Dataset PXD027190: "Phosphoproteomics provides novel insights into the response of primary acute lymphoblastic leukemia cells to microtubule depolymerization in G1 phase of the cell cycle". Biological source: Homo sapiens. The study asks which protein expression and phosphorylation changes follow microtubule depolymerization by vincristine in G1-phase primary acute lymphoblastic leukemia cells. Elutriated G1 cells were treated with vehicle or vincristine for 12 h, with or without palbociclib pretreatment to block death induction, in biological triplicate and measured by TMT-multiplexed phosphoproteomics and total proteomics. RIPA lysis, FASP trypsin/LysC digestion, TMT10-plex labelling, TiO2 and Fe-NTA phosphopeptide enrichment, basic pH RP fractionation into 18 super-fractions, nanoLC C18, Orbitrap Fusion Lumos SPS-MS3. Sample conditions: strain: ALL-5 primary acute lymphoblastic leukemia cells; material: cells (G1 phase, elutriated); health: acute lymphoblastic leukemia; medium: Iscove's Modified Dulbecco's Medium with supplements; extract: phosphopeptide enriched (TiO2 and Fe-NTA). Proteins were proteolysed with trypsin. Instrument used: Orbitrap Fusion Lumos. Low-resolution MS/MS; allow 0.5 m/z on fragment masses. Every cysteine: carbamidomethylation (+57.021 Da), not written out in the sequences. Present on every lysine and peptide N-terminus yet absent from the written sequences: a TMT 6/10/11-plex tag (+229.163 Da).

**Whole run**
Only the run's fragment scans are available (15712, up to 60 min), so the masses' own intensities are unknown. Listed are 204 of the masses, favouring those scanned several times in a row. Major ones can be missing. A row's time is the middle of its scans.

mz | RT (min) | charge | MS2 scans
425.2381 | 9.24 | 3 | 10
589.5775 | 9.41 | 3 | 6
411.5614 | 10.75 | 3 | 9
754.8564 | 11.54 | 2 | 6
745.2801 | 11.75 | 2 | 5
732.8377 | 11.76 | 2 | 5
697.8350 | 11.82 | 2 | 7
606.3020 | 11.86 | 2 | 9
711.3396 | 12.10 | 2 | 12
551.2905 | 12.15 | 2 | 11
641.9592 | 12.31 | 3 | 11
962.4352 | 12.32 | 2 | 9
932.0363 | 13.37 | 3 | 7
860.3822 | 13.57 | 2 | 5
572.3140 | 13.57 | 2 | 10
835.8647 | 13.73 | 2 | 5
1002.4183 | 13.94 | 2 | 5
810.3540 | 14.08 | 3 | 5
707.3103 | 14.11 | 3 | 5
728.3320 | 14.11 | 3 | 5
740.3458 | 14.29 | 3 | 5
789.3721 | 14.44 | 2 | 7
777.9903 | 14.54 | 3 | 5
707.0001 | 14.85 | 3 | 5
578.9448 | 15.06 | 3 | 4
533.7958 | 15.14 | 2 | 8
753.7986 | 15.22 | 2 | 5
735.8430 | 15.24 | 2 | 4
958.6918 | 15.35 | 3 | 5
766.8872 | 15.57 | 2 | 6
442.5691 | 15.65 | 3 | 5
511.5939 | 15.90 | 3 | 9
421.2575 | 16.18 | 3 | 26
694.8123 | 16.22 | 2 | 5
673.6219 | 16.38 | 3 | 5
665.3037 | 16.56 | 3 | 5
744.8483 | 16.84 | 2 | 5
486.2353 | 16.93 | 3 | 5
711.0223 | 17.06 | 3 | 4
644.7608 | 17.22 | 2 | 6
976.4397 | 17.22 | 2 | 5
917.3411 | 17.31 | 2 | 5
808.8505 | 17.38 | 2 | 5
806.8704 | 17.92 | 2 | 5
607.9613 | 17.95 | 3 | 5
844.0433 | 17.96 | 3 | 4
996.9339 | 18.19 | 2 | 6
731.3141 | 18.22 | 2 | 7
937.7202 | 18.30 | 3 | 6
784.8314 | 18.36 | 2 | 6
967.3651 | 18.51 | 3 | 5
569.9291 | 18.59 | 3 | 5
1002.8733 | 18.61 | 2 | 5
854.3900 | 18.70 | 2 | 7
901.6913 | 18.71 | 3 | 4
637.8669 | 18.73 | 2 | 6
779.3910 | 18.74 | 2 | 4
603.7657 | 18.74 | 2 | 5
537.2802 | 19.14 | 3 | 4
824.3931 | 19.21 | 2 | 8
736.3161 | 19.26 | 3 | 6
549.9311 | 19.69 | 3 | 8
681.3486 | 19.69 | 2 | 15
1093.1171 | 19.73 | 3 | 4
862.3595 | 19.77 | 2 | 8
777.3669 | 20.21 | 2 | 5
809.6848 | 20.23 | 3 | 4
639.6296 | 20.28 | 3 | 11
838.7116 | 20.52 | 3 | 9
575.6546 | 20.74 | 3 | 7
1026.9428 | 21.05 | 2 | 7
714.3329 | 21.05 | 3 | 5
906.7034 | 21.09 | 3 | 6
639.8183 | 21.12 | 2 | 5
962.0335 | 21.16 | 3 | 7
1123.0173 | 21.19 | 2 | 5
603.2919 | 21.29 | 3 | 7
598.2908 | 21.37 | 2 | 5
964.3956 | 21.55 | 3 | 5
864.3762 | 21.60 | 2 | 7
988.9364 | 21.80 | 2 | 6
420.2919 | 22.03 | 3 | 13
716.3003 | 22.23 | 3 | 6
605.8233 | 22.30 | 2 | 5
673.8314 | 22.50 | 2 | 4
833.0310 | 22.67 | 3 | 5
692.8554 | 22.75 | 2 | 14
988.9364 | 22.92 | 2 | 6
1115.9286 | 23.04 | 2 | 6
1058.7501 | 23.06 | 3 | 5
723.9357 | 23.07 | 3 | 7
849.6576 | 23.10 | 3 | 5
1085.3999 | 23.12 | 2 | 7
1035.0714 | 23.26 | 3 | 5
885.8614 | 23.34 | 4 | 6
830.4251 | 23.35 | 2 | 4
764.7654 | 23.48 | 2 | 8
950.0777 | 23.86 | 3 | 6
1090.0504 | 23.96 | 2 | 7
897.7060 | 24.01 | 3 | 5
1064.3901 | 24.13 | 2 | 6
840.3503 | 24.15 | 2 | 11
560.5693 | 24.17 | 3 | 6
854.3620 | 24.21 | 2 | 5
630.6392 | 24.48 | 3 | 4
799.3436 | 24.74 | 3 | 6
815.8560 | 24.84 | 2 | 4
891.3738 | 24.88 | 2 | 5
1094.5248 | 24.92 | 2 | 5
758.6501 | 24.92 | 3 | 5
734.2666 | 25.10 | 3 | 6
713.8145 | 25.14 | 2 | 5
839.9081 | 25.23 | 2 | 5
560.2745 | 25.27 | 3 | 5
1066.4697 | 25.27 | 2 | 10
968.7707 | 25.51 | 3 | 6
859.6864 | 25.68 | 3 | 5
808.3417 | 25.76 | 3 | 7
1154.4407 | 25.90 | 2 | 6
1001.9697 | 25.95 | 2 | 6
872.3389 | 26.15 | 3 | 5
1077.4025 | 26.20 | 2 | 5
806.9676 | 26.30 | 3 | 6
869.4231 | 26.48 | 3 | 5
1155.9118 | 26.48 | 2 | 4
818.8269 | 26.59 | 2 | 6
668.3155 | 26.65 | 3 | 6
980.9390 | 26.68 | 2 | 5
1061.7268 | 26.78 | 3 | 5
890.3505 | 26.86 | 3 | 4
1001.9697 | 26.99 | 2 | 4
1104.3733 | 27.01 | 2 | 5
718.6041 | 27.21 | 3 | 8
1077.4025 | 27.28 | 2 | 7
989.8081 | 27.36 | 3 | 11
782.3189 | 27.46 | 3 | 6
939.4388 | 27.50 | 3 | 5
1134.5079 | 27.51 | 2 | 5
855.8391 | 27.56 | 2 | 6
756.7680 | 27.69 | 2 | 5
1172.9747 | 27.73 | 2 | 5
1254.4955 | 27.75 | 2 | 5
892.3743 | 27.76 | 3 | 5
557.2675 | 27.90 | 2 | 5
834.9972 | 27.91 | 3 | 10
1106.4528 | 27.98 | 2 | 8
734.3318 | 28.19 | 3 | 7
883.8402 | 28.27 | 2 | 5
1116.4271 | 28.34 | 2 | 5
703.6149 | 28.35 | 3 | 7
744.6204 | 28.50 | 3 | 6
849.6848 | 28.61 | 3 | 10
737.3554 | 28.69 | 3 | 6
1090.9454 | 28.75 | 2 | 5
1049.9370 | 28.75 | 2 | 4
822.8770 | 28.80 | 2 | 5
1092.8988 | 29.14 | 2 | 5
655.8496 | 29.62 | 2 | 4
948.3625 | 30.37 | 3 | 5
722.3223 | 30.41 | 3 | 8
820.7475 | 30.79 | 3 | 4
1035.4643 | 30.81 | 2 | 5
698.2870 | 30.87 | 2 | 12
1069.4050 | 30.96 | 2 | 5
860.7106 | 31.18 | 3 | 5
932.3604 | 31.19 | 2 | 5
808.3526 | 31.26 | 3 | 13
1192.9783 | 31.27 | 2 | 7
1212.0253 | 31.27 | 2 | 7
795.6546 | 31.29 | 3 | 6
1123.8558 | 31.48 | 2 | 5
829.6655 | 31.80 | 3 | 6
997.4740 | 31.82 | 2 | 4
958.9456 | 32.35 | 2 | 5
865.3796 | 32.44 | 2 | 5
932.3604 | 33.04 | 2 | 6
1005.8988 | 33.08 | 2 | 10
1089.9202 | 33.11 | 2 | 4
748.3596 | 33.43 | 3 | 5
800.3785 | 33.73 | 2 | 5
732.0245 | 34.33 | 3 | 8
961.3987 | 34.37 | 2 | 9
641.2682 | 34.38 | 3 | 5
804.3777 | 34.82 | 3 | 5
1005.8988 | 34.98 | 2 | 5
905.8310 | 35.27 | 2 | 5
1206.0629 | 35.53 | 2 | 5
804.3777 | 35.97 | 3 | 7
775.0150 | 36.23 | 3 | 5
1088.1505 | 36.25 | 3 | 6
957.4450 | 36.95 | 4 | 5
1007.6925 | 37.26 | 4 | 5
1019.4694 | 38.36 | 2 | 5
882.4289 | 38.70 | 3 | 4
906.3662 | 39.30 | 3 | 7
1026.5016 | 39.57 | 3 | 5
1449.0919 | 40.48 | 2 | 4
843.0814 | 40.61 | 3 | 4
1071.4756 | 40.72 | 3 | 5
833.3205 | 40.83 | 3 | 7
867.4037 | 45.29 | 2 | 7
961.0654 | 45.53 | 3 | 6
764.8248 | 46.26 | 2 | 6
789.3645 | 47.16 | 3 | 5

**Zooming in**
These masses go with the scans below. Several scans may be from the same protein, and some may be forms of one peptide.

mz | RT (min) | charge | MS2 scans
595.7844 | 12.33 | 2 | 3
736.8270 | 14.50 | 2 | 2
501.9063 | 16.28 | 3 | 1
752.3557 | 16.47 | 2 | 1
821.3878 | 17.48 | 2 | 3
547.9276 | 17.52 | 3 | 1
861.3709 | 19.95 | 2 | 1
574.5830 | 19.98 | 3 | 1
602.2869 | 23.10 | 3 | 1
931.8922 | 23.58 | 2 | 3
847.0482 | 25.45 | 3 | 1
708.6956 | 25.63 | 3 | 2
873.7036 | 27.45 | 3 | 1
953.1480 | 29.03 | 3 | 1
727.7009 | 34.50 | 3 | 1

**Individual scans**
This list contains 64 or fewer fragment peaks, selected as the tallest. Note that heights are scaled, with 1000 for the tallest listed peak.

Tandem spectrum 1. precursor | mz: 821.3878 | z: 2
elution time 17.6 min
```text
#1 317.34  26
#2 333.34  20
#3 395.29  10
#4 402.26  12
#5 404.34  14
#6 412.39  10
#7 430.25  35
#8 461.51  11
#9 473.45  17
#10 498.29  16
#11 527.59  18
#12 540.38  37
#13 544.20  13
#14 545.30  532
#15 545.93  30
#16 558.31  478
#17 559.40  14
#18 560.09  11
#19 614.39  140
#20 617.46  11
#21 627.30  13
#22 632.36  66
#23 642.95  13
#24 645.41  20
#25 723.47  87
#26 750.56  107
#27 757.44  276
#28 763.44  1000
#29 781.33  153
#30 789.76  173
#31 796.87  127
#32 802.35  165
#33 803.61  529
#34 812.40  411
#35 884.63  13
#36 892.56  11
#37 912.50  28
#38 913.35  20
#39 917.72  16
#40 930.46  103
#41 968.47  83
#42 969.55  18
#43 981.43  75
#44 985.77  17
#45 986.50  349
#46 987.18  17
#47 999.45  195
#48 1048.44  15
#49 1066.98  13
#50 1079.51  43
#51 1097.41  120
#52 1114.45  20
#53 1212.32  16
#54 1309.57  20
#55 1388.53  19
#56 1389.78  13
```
Best match: SLDS[+79.9663]PTSSPGAGTR
Conf.: 0.60
Other candidates: SLDSPTSS[+79.9663]PGAGTR (0.30); SLDSPTS[+79.9663]SPGAGTR (0.05)
Positional isomers that this scan does not fully resolve.
Peaks accounted for, taking the likeliest candidate: 317.34 is b1, 333.34 is y3, 430.25 is b2, 545.30 is b3, 558.31 is y6, 559.40 is y6 iso1, 614.39 is b4-98 or y13-98^2, 781.33 is a5, 912.50 is y10-18, 930.46 is y10, 986.50 is b8-98, 999.45 is y11-98, 1079.51 is y11-18, 1097.41 is y11, 1114.45 is y12-98, 1309.57 is b11

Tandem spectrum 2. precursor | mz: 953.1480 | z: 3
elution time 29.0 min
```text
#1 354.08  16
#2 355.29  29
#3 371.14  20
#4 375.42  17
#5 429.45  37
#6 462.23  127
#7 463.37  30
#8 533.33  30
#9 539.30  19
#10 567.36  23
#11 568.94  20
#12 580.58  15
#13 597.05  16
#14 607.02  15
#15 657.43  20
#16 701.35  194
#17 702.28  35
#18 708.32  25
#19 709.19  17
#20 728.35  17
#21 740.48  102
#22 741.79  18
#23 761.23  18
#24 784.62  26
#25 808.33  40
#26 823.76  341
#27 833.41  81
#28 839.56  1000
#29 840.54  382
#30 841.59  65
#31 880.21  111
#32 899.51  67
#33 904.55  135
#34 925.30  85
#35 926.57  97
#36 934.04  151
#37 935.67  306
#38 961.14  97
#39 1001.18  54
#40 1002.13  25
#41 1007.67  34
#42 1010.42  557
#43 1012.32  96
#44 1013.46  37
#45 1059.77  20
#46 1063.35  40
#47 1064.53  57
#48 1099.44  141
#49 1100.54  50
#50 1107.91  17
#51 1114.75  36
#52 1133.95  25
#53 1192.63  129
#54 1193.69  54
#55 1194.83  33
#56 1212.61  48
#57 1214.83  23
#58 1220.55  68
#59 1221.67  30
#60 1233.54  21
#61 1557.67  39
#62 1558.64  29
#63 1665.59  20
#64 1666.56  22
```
Best match: GAAPTLVPQQPEQVLSSGS[+79.9663]PAASEAR
Conf.: 0.98
Other candidates: none
Peaks accounted for: 462.23 is y4, 533.33 is y5, 701.35 is y7, 702.28 is y7 iso1, 740.48 is b6, 823.76 is b14^2, 833.41 is y16^2, 839.56 is b7, 840.54 is b7 iso1, 880.21 is b15^2, 925.30 is y9, 961.14 is y19-98^2, 1010.42 is y19^2, 1012.32 is y10, 1013.46 is y10 iso1, 1059.77 is y20^2, 1064.53 is b9, 1099.44 is y11, 1100.54 is y11 iso1, 1192.63 is b10, 1193.69 is b10 iso1, 1212.61 is y12, 1665.59 is y16, 1666.56 is y16 iso1

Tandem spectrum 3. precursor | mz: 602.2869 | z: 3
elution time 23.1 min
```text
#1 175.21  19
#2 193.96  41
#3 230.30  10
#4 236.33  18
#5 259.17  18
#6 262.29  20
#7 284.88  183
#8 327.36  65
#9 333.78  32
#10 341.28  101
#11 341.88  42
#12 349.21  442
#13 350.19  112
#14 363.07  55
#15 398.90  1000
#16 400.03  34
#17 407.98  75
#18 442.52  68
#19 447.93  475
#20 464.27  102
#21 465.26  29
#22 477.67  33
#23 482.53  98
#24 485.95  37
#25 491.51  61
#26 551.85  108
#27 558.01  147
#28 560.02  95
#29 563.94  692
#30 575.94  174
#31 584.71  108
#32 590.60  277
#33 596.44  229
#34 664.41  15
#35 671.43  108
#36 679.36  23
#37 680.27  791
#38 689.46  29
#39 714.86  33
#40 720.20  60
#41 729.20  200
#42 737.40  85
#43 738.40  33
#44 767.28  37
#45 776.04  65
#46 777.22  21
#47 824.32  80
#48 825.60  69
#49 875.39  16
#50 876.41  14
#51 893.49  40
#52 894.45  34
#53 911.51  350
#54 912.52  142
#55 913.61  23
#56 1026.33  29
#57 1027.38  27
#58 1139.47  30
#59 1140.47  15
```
Best match: RLS[+79.9663]LDSSCLDSSR
Conf.: 0.99
Other candidates: none
Peaks accounted for: 175.21 is y1, 262.29 is y2, 284.88 is b3-98^2, 333.78 is b3^2, 341.28 is b4-98^2, 349.21 is y3, 350.19 is y3 iso1, 398.90 is b5-98^2, 442.52 is b6-98^2, 447.93 is b5^2, 464.27 is y4, 465.26 is y4 iso1, 482.53 is b6-18^2 or b2-17, 485.95 is b7-98^2, 491.51 is b6^2, 596.44 is prec-18^3, 671.43 is b9^2, 680.27 is b10-98^2, 729.20 is b10^2, 737.40 is y6, 738.40 is y6 iso1, 767.28 is b12-98^2, 824.32 is y7, 893.49 is y8-18, 911.51 is y8, 912.52 is y8 iso1, 1026.33 is y9, 1139.47 is y10, 1140.47 is y10 iso1

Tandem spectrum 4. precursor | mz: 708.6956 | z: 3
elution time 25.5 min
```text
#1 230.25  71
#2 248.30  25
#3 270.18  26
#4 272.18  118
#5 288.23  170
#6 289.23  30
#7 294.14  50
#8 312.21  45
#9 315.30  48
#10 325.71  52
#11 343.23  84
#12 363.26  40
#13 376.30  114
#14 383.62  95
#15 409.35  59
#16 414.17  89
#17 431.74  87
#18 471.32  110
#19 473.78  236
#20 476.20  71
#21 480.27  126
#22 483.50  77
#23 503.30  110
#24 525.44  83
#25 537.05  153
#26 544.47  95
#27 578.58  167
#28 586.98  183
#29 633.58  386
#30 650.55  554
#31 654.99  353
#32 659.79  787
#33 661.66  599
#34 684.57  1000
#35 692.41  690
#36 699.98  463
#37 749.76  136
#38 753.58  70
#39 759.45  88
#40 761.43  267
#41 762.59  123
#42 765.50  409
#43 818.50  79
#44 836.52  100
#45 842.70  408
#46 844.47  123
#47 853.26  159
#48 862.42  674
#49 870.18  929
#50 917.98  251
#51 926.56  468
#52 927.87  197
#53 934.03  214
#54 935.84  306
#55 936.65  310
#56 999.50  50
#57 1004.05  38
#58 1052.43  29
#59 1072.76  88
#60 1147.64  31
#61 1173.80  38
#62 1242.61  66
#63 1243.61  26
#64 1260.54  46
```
Best match: LCEETPITSVPRGS[+79.9663]LR
Conf.: 0.98
Other candidates: none
Peaks accounted for: 270.18 is y2-18, 288.23 is y2, 315.30 is a1, 343.23 is b1, 414.17 is y4-98, 431.74 is b5^2, 476.20 is y8^2, 480.27 is b6^2, 503.30 is b2, 537.05 is b7^2, 578.58 is b8-18^2, 633.58 is y12-98^2, 761.43 is b4, 762.59 is b4 iso1, 765.50 is y6, 842.70 is y15-98^2, 844.47 is b5-18, 862.42 is b5, 870.18 is b14-98^2, 926.56 is b15-98^2, 1052.43 is y9, 1072.76 is b7, 1147.64 is y10-18, 1173.80 is b8, 1242.61 is b9-18, 1243.61 is b9-18 iso1, 1260.54 is b9

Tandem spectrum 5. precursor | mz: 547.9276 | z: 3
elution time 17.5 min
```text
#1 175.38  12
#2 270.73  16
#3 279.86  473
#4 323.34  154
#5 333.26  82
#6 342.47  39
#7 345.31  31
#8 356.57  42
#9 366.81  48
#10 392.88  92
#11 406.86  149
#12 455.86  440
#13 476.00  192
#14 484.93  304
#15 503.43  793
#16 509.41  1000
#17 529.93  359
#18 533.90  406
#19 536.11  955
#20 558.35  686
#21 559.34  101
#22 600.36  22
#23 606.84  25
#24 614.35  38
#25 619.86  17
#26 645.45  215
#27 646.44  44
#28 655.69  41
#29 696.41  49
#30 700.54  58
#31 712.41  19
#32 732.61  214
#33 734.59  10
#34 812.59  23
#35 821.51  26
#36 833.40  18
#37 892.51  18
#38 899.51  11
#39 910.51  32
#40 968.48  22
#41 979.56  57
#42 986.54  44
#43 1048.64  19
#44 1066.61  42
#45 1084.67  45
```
Best match: SLDS[+79.9663]PTSSPGAGTR
Conf.: 0.80
Other candidates: S[+79.9663]LDSPTSSPGAGTR (0.15)
Positional isomers that this scan does not fully resolve.
Peaks accounted for, taking the likeliest candidate: 279.86 is y6^2, 323.34 is y7^2, 333.26 is y3, 366.81 is y8^2, 406.86 is b6-98^2, 455.86 is b6^2, 533.90 is b8-18^2, 558.35 is y6, 559.34 is y6 iso1, 606.84 is y12^2, 645.45 is y7, 655.69 is b11^2, 712.41 is b4, 732.61 is y8, 812.59 is b6-98, 899.51 is b7-98, 910.51 is b6, 979.56 is b7-18, 986.54 is b8-98, 1066.61 is b8-18, 1084.67 is b8

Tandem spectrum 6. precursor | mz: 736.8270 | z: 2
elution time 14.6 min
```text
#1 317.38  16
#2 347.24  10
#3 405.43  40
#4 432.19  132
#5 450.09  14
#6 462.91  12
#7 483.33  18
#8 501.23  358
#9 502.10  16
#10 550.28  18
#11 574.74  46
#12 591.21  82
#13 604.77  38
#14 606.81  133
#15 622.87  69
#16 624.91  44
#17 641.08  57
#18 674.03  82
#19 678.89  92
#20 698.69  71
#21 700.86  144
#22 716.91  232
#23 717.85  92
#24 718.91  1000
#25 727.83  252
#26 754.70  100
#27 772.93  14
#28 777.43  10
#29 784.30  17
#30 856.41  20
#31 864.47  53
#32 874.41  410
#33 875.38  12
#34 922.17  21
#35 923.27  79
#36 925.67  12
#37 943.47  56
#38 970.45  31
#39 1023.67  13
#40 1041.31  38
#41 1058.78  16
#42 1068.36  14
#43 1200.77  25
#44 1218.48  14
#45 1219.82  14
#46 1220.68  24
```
Best match: SDS[+79.9663]PSVGETER
Conf.: 0.99
Other candidates: none
Peaks accounted for: 432.19 is b2, 501.23 is b3-98, 502.10 is b3-98 iso1, 591.21 is y5, 727.83 is prec-18^2, 784.30 is b6-98, 856.41 is y8-18, 864.47 is b6-18, 874.41 is y8, 875.38 is y8 iso1, 943.47 is y9-98, 970.45 is b8-98, 1041.31 is y9

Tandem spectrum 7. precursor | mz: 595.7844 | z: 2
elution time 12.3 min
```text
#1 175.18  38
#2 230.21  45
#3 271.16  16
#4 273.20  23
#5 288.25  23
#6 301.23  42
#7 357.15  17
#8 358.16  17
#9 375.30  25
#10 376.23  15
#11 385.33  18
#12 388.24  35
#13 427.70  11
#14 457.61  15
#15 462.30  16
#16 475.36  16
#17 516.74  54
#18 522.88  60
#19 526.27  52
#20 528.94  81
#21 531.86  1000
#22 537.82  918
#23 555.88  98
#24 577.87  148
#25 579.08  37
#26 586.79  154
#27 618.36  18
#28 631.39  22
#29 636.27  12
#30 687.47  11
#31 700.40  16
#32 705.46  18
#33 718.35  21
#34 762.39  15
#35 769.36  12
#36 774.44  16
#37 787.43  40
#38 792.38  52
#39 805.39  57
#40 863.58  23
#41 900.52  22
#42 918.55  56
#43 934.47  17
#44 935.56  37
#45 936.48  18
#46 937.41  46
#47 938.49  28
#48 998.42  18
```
Best match: ASS[+79.9663]SSSSIR
Conf.: 0.60
Other candidates: ASSS[+79.9663]SSSIR (0.20); ASSSS[+79.9663]SSIR (0.15)
Positional isomers that this scan does not fully resolve.
Peaks accounted for, taking the likeliest candidate: 175.18 is y1, 273.20 is a1, 288.25 is y2, 301.23 is b1, 375.30 is y3, 388.24 is b2, 586.79 is prec-18^2, 631.39 is b5-98, 705.46 is y7-98, 718.35 is b6-98, 792.38 is y8-98, 805.39 is b7-98, 918.55 is b8-98

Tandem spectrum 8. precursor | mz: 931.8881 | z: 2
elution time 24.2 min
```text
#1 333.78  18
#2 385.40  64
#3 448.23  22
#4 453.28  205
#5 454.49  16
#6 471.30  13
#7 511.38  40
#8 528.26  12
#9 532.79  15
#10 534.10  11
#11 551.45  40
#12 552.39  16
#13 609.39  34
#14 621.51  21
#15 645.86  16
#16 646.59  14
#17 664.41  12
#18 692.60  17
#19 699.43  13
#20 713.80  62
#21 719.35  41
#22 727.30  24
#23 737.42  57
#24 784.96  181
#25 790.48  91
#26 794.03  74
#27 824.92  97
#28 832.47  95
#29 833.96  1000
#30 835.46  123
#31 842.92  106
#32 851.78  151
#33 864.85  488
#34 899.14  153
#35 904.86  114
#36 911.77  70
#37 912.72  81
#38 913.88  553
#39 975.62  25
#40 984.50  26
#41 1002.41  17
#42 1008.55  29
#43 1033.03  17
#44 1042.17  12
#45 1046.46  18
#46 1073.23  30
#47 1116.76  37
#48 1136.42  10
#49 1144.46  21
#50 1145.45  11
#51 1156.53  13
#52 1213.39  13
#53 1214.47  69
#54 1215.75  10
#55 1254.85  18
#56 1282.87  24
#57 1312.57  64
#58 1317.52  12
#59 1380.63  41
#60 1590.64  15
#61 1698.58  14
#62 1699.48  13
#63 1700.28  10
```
Best match: GPS[+79.9663]PAAAS[+79.9663]PEGS[+79.9663]PLR
Conf.: 0.95
Other candidates: none
Peaks accounted for: 385.40 is y3, 453.28 is b3-98, 511.38 is y5-98, 551.45 is b3, 609.39 is y5, 621.51 is b5-98, 692.60 is b6-98, 719.35 is b5, 737.42 is y7-98, 790.48 is b6, 835.46 is y7, 975.62 is y9-98, 984.50 is y8-18, 1046.46 is y10-98, 1144.46 is y10, 1145.45 is y10 iso1, 1156.53 is b10-98, 1214.47 is y12-98, 1312.57 is y12, 1380.63 is b12-98, 1590.64 is b14-98

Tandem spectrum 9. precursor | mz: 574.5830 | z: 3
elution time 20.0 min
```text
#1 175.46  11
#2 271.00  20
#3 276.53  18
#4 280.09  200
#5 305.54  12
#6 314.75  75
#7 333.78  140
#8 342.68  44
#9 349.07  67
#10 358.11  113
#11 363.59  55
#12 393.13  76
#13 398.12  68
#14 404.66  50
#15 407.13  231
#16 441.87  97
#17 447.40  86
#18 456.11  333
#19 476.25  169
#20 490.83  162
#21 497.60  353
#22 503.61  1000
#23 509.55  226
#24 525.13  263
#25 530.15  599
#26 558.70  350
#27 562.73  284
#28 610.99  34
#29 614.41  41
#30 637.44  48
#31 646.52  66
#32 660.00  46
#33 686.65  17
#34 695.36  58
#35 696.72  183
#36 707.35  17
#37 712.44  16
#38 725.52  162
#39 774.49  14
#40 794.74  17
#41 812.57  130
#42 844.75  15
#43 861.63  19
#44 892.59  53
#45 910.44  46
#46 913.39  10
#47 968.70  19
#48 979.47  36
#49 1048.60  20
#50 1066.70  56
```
Best match: SLDS[+79.9663]PTSS[+79.9663]PGAGTR
Conf.: 0.70
Other candidates: S[+79.9663]LDSPTSS[+79.9663]PGAGTR (0.25)
Positional isomers that this scan does not fully resolve.
Peaks accounted for, taking the likeliest candidate: 280.09 is y6^2, 358.11 is y8-98^2, 363.59 is y7^2, 407.13 is y8^2, 456.11 is b6^2, 558.70 is y6, 610.99 is b10-98^2, 614.41 is b4-98, 646.52 is b11-98^2, 660.00 is b10^2, 725.52 is y7, 812.57 is y8 or b6-98, 892.59 is b6-18, 910.44 is b6, 1066.70 is b8-98

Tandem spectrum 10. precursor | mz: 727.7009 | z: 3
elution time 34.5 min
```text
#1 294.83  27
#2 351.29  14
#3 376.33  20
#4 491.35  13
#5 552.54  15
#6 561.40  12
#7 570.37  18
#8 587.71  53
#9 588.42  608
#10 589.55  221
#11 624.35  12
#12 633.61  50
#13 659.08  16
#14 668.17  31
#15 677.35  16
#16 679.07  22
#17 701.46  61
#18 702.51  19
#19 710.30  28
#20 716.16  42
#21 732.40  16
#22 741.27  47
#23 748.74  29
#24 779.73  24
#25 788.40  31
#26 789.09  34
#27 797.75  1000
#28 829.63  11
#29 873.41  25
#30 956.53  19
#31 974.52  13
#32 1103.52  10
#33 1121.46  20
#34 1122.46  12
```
Best match: ISS[+79.9663]FETFGSSQLPDK
Conf.: 0.50
Other candidates: IS[+79.9663]SFETFGSSQLPDK (0.50)
Positional isomers that this scan does not fully resolve.
Peaks accounted for, taking the likeliest candidate: 294.83 is y3^2, 376.33 is y1, 491.35 is y2, 588.42 is y3, 589.55 is y3 iso1, 701.46 is y4, 702.51 is y4 iso1, 710.30 is y11-18^2, 748.74 is b12-98^2, 788.40 is b12-18^2, 797.75 is b12^2, 873.41 is b5

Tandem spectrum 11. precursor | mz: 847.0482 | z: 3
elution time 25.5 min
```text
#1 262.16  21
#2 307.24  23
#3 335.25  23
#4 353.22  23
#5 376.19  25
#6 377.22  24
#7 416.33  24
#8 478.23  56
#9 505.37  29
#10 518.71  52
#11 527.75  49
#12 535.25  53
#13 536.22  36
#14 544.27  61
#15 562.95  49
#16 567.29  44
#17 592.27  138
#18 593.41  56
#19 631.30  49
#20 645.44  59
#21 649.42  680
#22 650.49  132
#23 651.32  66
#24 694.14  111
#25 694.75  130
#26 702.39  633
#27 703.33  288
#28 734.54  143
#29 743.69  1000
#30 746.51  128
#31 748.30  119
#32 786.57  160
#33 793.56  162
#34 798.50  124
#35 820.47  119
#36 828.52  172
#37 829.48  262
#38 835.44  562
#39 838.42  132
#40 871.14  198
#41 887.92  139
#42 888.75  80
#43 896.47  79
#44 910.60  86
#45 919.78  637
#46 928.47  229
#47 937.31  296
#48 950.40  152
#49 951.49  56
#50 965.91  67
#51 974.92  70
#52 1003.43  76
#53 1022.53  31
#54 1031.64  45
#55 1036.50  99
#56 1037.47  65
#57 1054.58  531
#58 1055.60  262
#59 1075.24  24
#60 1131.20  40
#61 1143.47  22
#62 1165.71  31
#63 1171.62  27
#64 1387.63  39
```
Best match: WQGTPGPTPGS[+79.9663]DVDSVGGGSESR
Conf.: 0.95
Other candidates: none
Peaks accounted for: 262.16 is y2, 416.33 is b1, 478.23 is y4, 535.25 is y5, 544.27 is b2, 592.27 is y6, 593.41 is y6 iso1, 631.30 is y7-18, 649.42 is y7, 650.49 is y7 iso1, 694.75 is y14^2, 702.39 is b4, 703.33 is b4 iso1, 734.54 is y15-18^2, 743.69 is y15^2, 746.51 is b13-98^2, 748.30 is y8, 786.57 is b13-18^2, 828.52 is a6, 835.44 is y9, 838.42 is b6-18, 871.14 is y18^2, 896.47 is b15^2, 910.60 is y19-18^2, 919.78 is y19^2, 950.40 is y10, 951.49 is y10 iso1, 1022.53 is b19-18^2, 1031.64 is b19^2, 1036.50 is b8-18, 1054.58 is b8, 1055.60 is b8 iso1, 1387.63 is y15-98

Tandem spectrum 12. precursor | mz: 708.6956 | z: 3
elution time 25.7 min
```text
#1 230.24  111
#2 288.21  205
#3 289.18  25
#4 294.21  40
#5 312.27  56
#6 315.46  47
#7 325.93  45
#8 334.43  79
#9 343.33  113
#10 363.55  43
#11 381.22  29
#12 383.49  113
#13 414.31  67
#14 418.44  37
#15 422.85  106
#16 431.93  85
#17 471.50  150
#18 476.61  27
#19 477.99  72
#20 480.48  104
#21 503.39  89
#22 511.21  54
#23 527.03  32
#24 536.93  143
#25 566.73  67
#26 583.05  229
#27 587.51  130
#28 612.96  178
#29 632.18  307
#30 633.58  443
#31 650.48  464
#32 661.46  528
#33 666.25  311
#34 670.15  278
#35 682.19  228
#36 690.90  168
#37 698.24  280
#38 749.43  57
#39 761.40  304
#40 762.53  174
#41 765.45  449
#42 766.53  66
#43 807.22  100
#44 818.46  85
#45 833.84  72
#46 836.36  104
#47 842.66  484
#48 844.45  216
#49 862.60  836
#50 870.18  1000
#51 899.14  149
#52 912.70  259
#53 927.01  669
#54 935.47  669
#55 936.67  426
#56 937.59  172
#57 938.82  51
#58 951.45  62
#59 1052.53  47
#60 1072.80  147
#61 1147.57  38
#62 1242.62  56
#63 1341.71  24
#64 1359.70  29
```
Same precursor as scan 4 and at about the same time. The peaks in common include that scan's b5^2, b6^2, b7, b7^2, y2, y6, y8^2 and y9.
Best match: LCEETPITSVPRGS[+79.9663]LR
Conf.: 0.98
Other candidates: none
Peaks accounted for: 288.21 is y2, 315.46 is a1, 334.43 is y6-98^2, 343.33 is b1, 383.49 is y6^2 or y10-18^3, 414.31 is y4-98, 431.93 is b5^2, 476.61 is y8^2, 477.99 is y9-98^2, 480.48 is b6^2, 503.39 is b2, 527.03 is y9^2, 536.93 is b7^2, 583.05 is y11-98^2 or y10^2, 587.51 is b8^2, 632.18 is y11^2 or b3, 633.58 is y12-98^2, 682.19 is y12^2, 698.24 is y13-98^2, 761.40 is b4, 762.53 is b4 iso1, 765.45 is y6, 807.22 is b12^2, 842.66 is y15-98^2, 844.45 is b5-18, 862.60 is b5, 870.18 is b14-98^2, 951.45 is y8, 1052.53 is y9, 1072.80 is b7, 1147.57 is y10-18, 1242.62 is b9-18, 1341.71 is b10-18, 1359.70 is b10

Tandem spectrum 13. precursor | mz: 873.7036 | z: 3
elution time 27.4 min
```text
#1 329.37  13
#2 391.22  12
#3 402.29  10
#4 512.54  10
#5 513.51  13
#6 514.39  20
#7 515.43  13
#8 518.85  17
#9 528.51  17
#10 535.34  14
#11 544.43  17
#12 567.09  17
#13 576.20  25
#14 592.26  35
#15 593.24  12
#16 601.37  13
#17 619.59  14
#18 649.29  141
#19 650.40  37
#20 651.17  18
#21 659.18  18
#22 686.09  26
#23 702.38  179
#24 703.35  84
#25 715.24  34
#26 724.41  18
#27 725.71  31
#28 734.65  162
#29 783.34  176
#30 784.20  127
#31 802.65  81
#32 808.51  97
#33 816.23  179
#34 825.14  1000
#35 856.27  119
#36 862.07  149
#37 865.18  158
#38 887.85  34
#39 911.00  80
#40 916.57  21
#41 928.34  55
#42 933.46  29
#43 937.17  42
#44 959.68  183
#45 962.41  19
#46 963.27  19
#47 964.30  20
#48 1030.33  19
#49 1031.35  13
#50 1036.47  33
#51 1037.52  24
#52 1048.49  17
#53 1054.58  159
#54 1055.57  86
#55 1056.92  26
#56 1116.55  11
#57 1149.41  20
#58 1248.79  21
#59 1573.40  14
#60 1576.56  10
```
Relative to scan 11, the neutral mass is about 79.97 Da heavier. The peaks in common include scan 11's b4, b8, y6 and y7. Moved by the same mass, divided by the ion's charge: scan 11's y15^2 to 783.34, y18^2 to 911.00, y19^2 to 959.68.
Best match: WQGTPGPTPGS[+79.9663]DVDS[+79.9663]VGGGSESR
Conf.: 0.90
Other candidates: none
Peaks accounted for: 592.26 is y6, 593.24 is y6 iso1, 601.37 is b3, 649.29 is y7, 650.40 is y7 iso1, 686.09 is y14-98^2, 702.38 is b4, 703.35 is b4 iso1, 725.71 is y14-18^2, 734.65 is y14^2 or y15-98^2, 783.34 is y15^2, 825.14 is y16-18^2 or y16-17^2, 862.07 is y18-98^2, 887.85 is b15-98^2, 911.00 is y18^2, 937.17 is b16-98^2, 959.68 is y19^2, 1036.47 is b8-18, 1054.58 is b8, 1055.57 is b8 iso1

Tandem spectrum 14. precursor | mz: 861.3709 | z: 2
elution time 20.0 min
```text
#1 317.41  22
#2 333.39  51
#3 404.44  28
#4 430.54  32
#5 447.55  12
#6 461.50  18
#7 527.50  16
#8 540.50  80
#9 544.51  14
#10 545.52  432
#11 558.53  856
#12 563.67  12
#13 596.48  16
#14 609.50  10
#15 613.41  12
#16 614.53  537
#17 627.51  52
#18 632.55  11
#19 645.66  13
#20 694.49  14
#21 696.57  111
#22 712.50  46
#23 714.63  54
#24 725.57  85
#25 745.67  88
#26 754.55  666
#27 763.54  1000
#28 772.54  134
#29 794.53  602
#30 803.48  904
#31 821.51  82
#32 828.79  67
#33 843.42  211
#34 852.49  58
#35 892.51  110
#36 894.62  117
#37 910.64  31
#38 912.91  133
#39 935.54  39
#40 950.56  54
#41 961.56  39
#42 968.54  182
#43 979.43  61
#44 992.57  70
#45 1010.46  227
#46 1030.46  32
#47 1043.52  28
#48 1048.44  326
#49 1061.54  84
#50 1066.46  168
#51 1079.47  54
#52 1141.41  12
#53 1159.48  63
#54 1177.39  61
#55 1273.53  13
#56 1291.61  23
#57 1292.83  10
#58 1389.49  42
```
Best match: SLDS[+79.9663]PTSS[+79.9663]PGAGTR
Conf.: 0.75
Other candidates: SLDS[+79.9663]PTS[+79.9663]SPGAGTR (0.20)
Positional isomers that this scan does not fully resolve.
Peaks accounted for, taking the likeliest candidate: 317.41 is b1, 333.39 is y3, 404.44 is y4, 430.54 is b2, 461.50 is y5, 527.50 is b3-18, 545.52 is b3, 558.53 is y6, 614.53 is b4-98, 627.51 is y7-98, 694.49 is b4-18, 712.50 is b4, 714.63 is y8-98, 725.57 is y7, 852.49 is prec-18^2, 892.51 is b6-18, 910.64 is b6, 979.43 is b7-18, 992.57 is y10-18, 1010.46 is y10, 1066.46 is b8-98, 1079.47 is y11-98, 1159.48 is y11-18, 1291.61 is b11-98

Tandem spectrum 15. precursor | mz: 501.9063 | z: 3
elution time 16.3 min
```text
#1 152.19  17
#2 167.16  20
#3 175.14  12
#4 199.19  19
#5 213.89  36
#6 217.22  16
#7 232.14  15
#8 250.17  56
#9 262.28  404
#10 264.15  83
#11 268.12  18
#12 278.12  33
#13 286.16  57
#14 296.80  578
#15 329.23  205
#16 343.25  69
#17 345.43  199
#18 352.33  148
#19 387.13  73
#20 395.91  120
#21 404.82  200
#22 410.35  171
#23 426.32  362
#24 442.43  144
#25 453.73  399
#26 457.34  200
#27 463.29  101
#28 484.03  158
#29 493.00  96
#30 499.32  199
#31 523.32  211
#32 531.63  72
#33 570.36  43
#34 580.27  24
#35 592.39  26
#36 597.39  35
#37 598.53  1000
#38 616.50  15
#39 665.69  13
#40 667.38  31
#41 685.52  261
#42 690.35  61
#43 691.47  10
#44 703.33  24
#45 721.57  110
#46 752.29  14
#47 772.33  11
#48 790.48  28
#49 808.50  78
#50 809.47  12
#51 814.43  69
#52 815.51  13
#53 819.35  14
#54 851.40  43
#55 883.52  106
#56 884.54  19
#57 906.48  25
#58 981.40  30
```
Best match: DPGVSES[+79.9663]PPPGR
Conf.: 0.99
Other candidates: none
Peaks accounted for: 213.89 is y4^2, 262.28 is y5^2, 296.80 is y6-98^2, 329.23 is y3, 345.43 is b1, 404.82 is y8-98^2, 410.35 is y7^2, 426.32 is y4, 442.43 is b2 or b7-98^2, 453.73 is y8^2, 499.32 is b3, 523.32 is y5, 592.39 is y6-98, 598.53 is b4, 667.38 is b5-18, 685.52 is b5, 690.35 is y6, 691.47 is y6 iso1, 721.57 is y7-98, 808.50 is y8-98, 809.47 is y8-98 iso1, 814.43 is b6, 815.51 is b6 iso1, 883.52 is b7-98, 884.54 is b7-98 iso1, 906.48 is y8, 981.40 is b7

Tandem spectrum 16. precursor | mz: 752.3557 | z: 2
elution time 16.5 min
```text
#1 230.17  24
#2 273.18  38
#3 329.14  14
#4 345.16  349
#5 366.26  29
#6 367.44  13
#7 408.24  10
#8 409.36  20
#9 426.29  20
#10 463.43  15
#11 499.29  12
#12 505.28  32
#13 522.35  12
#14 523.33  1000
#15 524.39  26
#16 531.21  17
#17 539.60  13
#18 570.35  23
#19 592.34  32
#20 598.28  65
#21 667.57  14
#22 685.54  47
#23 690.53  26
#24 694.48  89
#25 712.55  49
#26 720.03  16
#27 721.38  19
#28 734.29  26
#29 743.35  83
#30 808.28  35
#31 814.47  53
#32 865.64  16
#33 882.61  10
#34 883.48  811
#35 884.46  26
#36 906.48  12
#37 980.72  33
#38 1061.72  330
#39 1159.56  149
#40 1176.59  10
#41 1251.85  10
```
Same neutral mass as scan 15, at another charge and at about the same time. Shared peaks include that scan's b1, b3, b4, b5, b6, y4, y5 and y6.
Best match: DPGVSES[+79.9663]PPPGR
Conf.: 0.99
Other candidates: none
Peaks accounted for: 345.16 is b1, 408.24 is y4-18, 409.36 is y4-17, 426.29 is y4, 499.29 is b3, 505.28 is y5-18, 523.33 is y5, 524.39 is y5 iso1, 570.35 is a4, 592.34 is y6-98, 598.28 is b4, 685.54 is b5, 690.53 is y6, 721.38 is y7-98, 743.35 is prec-18^2, 814.47 is b6, 883.48 is b7-98, 884.46 is b7-98 iso1, 980.72 is b8-98, 1061.72 is y11-98, 1159.56 is y11

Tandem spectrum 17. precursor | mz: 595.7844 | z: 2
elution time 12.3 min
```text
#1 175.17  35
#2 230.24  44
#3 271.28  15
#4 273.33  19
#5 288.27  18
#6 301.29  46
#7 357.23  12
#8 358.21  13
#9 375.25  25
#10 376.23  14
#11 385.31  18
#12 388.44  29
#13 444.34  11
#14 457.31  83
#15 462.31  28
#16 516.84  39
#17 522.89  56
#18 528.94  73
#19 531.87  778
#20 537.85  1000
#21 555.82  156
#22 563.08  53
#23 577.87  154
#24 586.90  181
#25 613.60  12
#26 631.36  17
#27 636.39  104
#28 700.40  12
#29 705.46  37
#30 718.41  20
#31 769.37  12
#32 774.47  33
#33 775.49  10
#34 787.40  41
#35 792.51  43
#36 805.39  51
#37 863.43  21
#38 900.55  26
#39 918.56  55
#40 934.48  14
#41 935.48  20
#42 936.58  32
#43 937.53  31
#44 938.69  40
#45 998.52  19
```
Best match: ASS[+79.9663]SSSSIR
Conf.: 0.95
Other candidates: none
Peaks accounted for: 175.17 is y1, 288.27 is y2, 301.29 is b1, 375.25 is y3, 444.34 is y4-18, 457.31 is b3-98, 462.31 is y4, 586.90 is prec-18^2, 631.36 is b5-98, 636.39 is y6, 705.46 is y7-98, 718.41 is b6-98, 792.51 is y8-98, 805.39 is b7-98, 918.56 is b8-98, 998.52 is b8-18

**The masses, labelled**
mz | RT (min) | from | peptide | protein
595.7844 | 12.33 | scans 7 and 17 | ASS[+79.9663]SSSSIR | IL16
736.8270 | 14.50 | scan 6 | SDS[+79.9663]PSVGETER | PAPOLG
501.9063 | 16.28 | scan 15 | DPGVSES[+79.9663]PPPGR | IL16
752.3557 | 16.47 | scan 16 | DPGVSES[+79.9663]PPPGR | IL16
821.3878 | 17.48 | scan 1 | SLDS[+79.9663]PTSSPGAGTR (site uncertain) | GMIP
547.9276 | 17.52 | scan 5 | SLDS[+79.9663]PTSSPGAGTR (site uncertain) | GMIP
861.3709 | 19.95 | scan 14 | SLDS[+79.9663]PTSS[+79.9663]PGAGTR (site uncertain) | GMIP
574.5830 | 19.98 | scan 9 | SLDS[+79.9663]PTSS[+79.9663]PGAGTR (site uncertain) | GMIP
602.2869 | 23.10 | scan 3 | RLS[+79.9663]LDSSCLDSSR | PAPOLG
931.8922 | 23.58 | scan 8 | GPS[+79.9663]PAAAS[+79.9663]PEGS[+79.9663]PLR | GMIP
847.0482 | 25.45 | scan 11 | WQGTPGPTPGS[+79.9663]DVDSVGGGSESR | GMIP
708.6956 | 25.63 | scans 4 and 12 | LCEETPITSVPRGS[+79.9663]LR | GMIP
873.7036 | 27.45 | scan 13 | WQGTPGPTPGS[+79.9663]DVDS[+79.9663]VGGGSESR | GMIP
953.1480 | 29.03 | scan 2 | GAAPTLVPQQPEQVLSSGS[+79.9663]PAASEAR | IL16
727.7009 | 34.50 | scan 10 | ISS[+79.9663]FETFGSSQLPDK (site uncertain) | IL16

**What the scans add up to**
- Scans 1, 4, 5, 8, 9, 11, 12, 13 and 14: 4 peptides of GEM-interacting protein (GMIP, Q9P107). These scans cover residues 411-447, 894-909 and 912-926 of its 970 residues.
- Scans 2, 7, 10, 15, 16 and 17: 4 peptides of Pro-interleukin-16 (IL16, Q14005). These scans cover residues 832-840, 843-857 and 890-927 of its 1332 residues.
- Scans 3 and 6: 2 peptides of Poly(A) polymerase gamma (PAPOLG, Q9BWT3). These scans cover residues 523-535 and 550-560 of its 736 residues.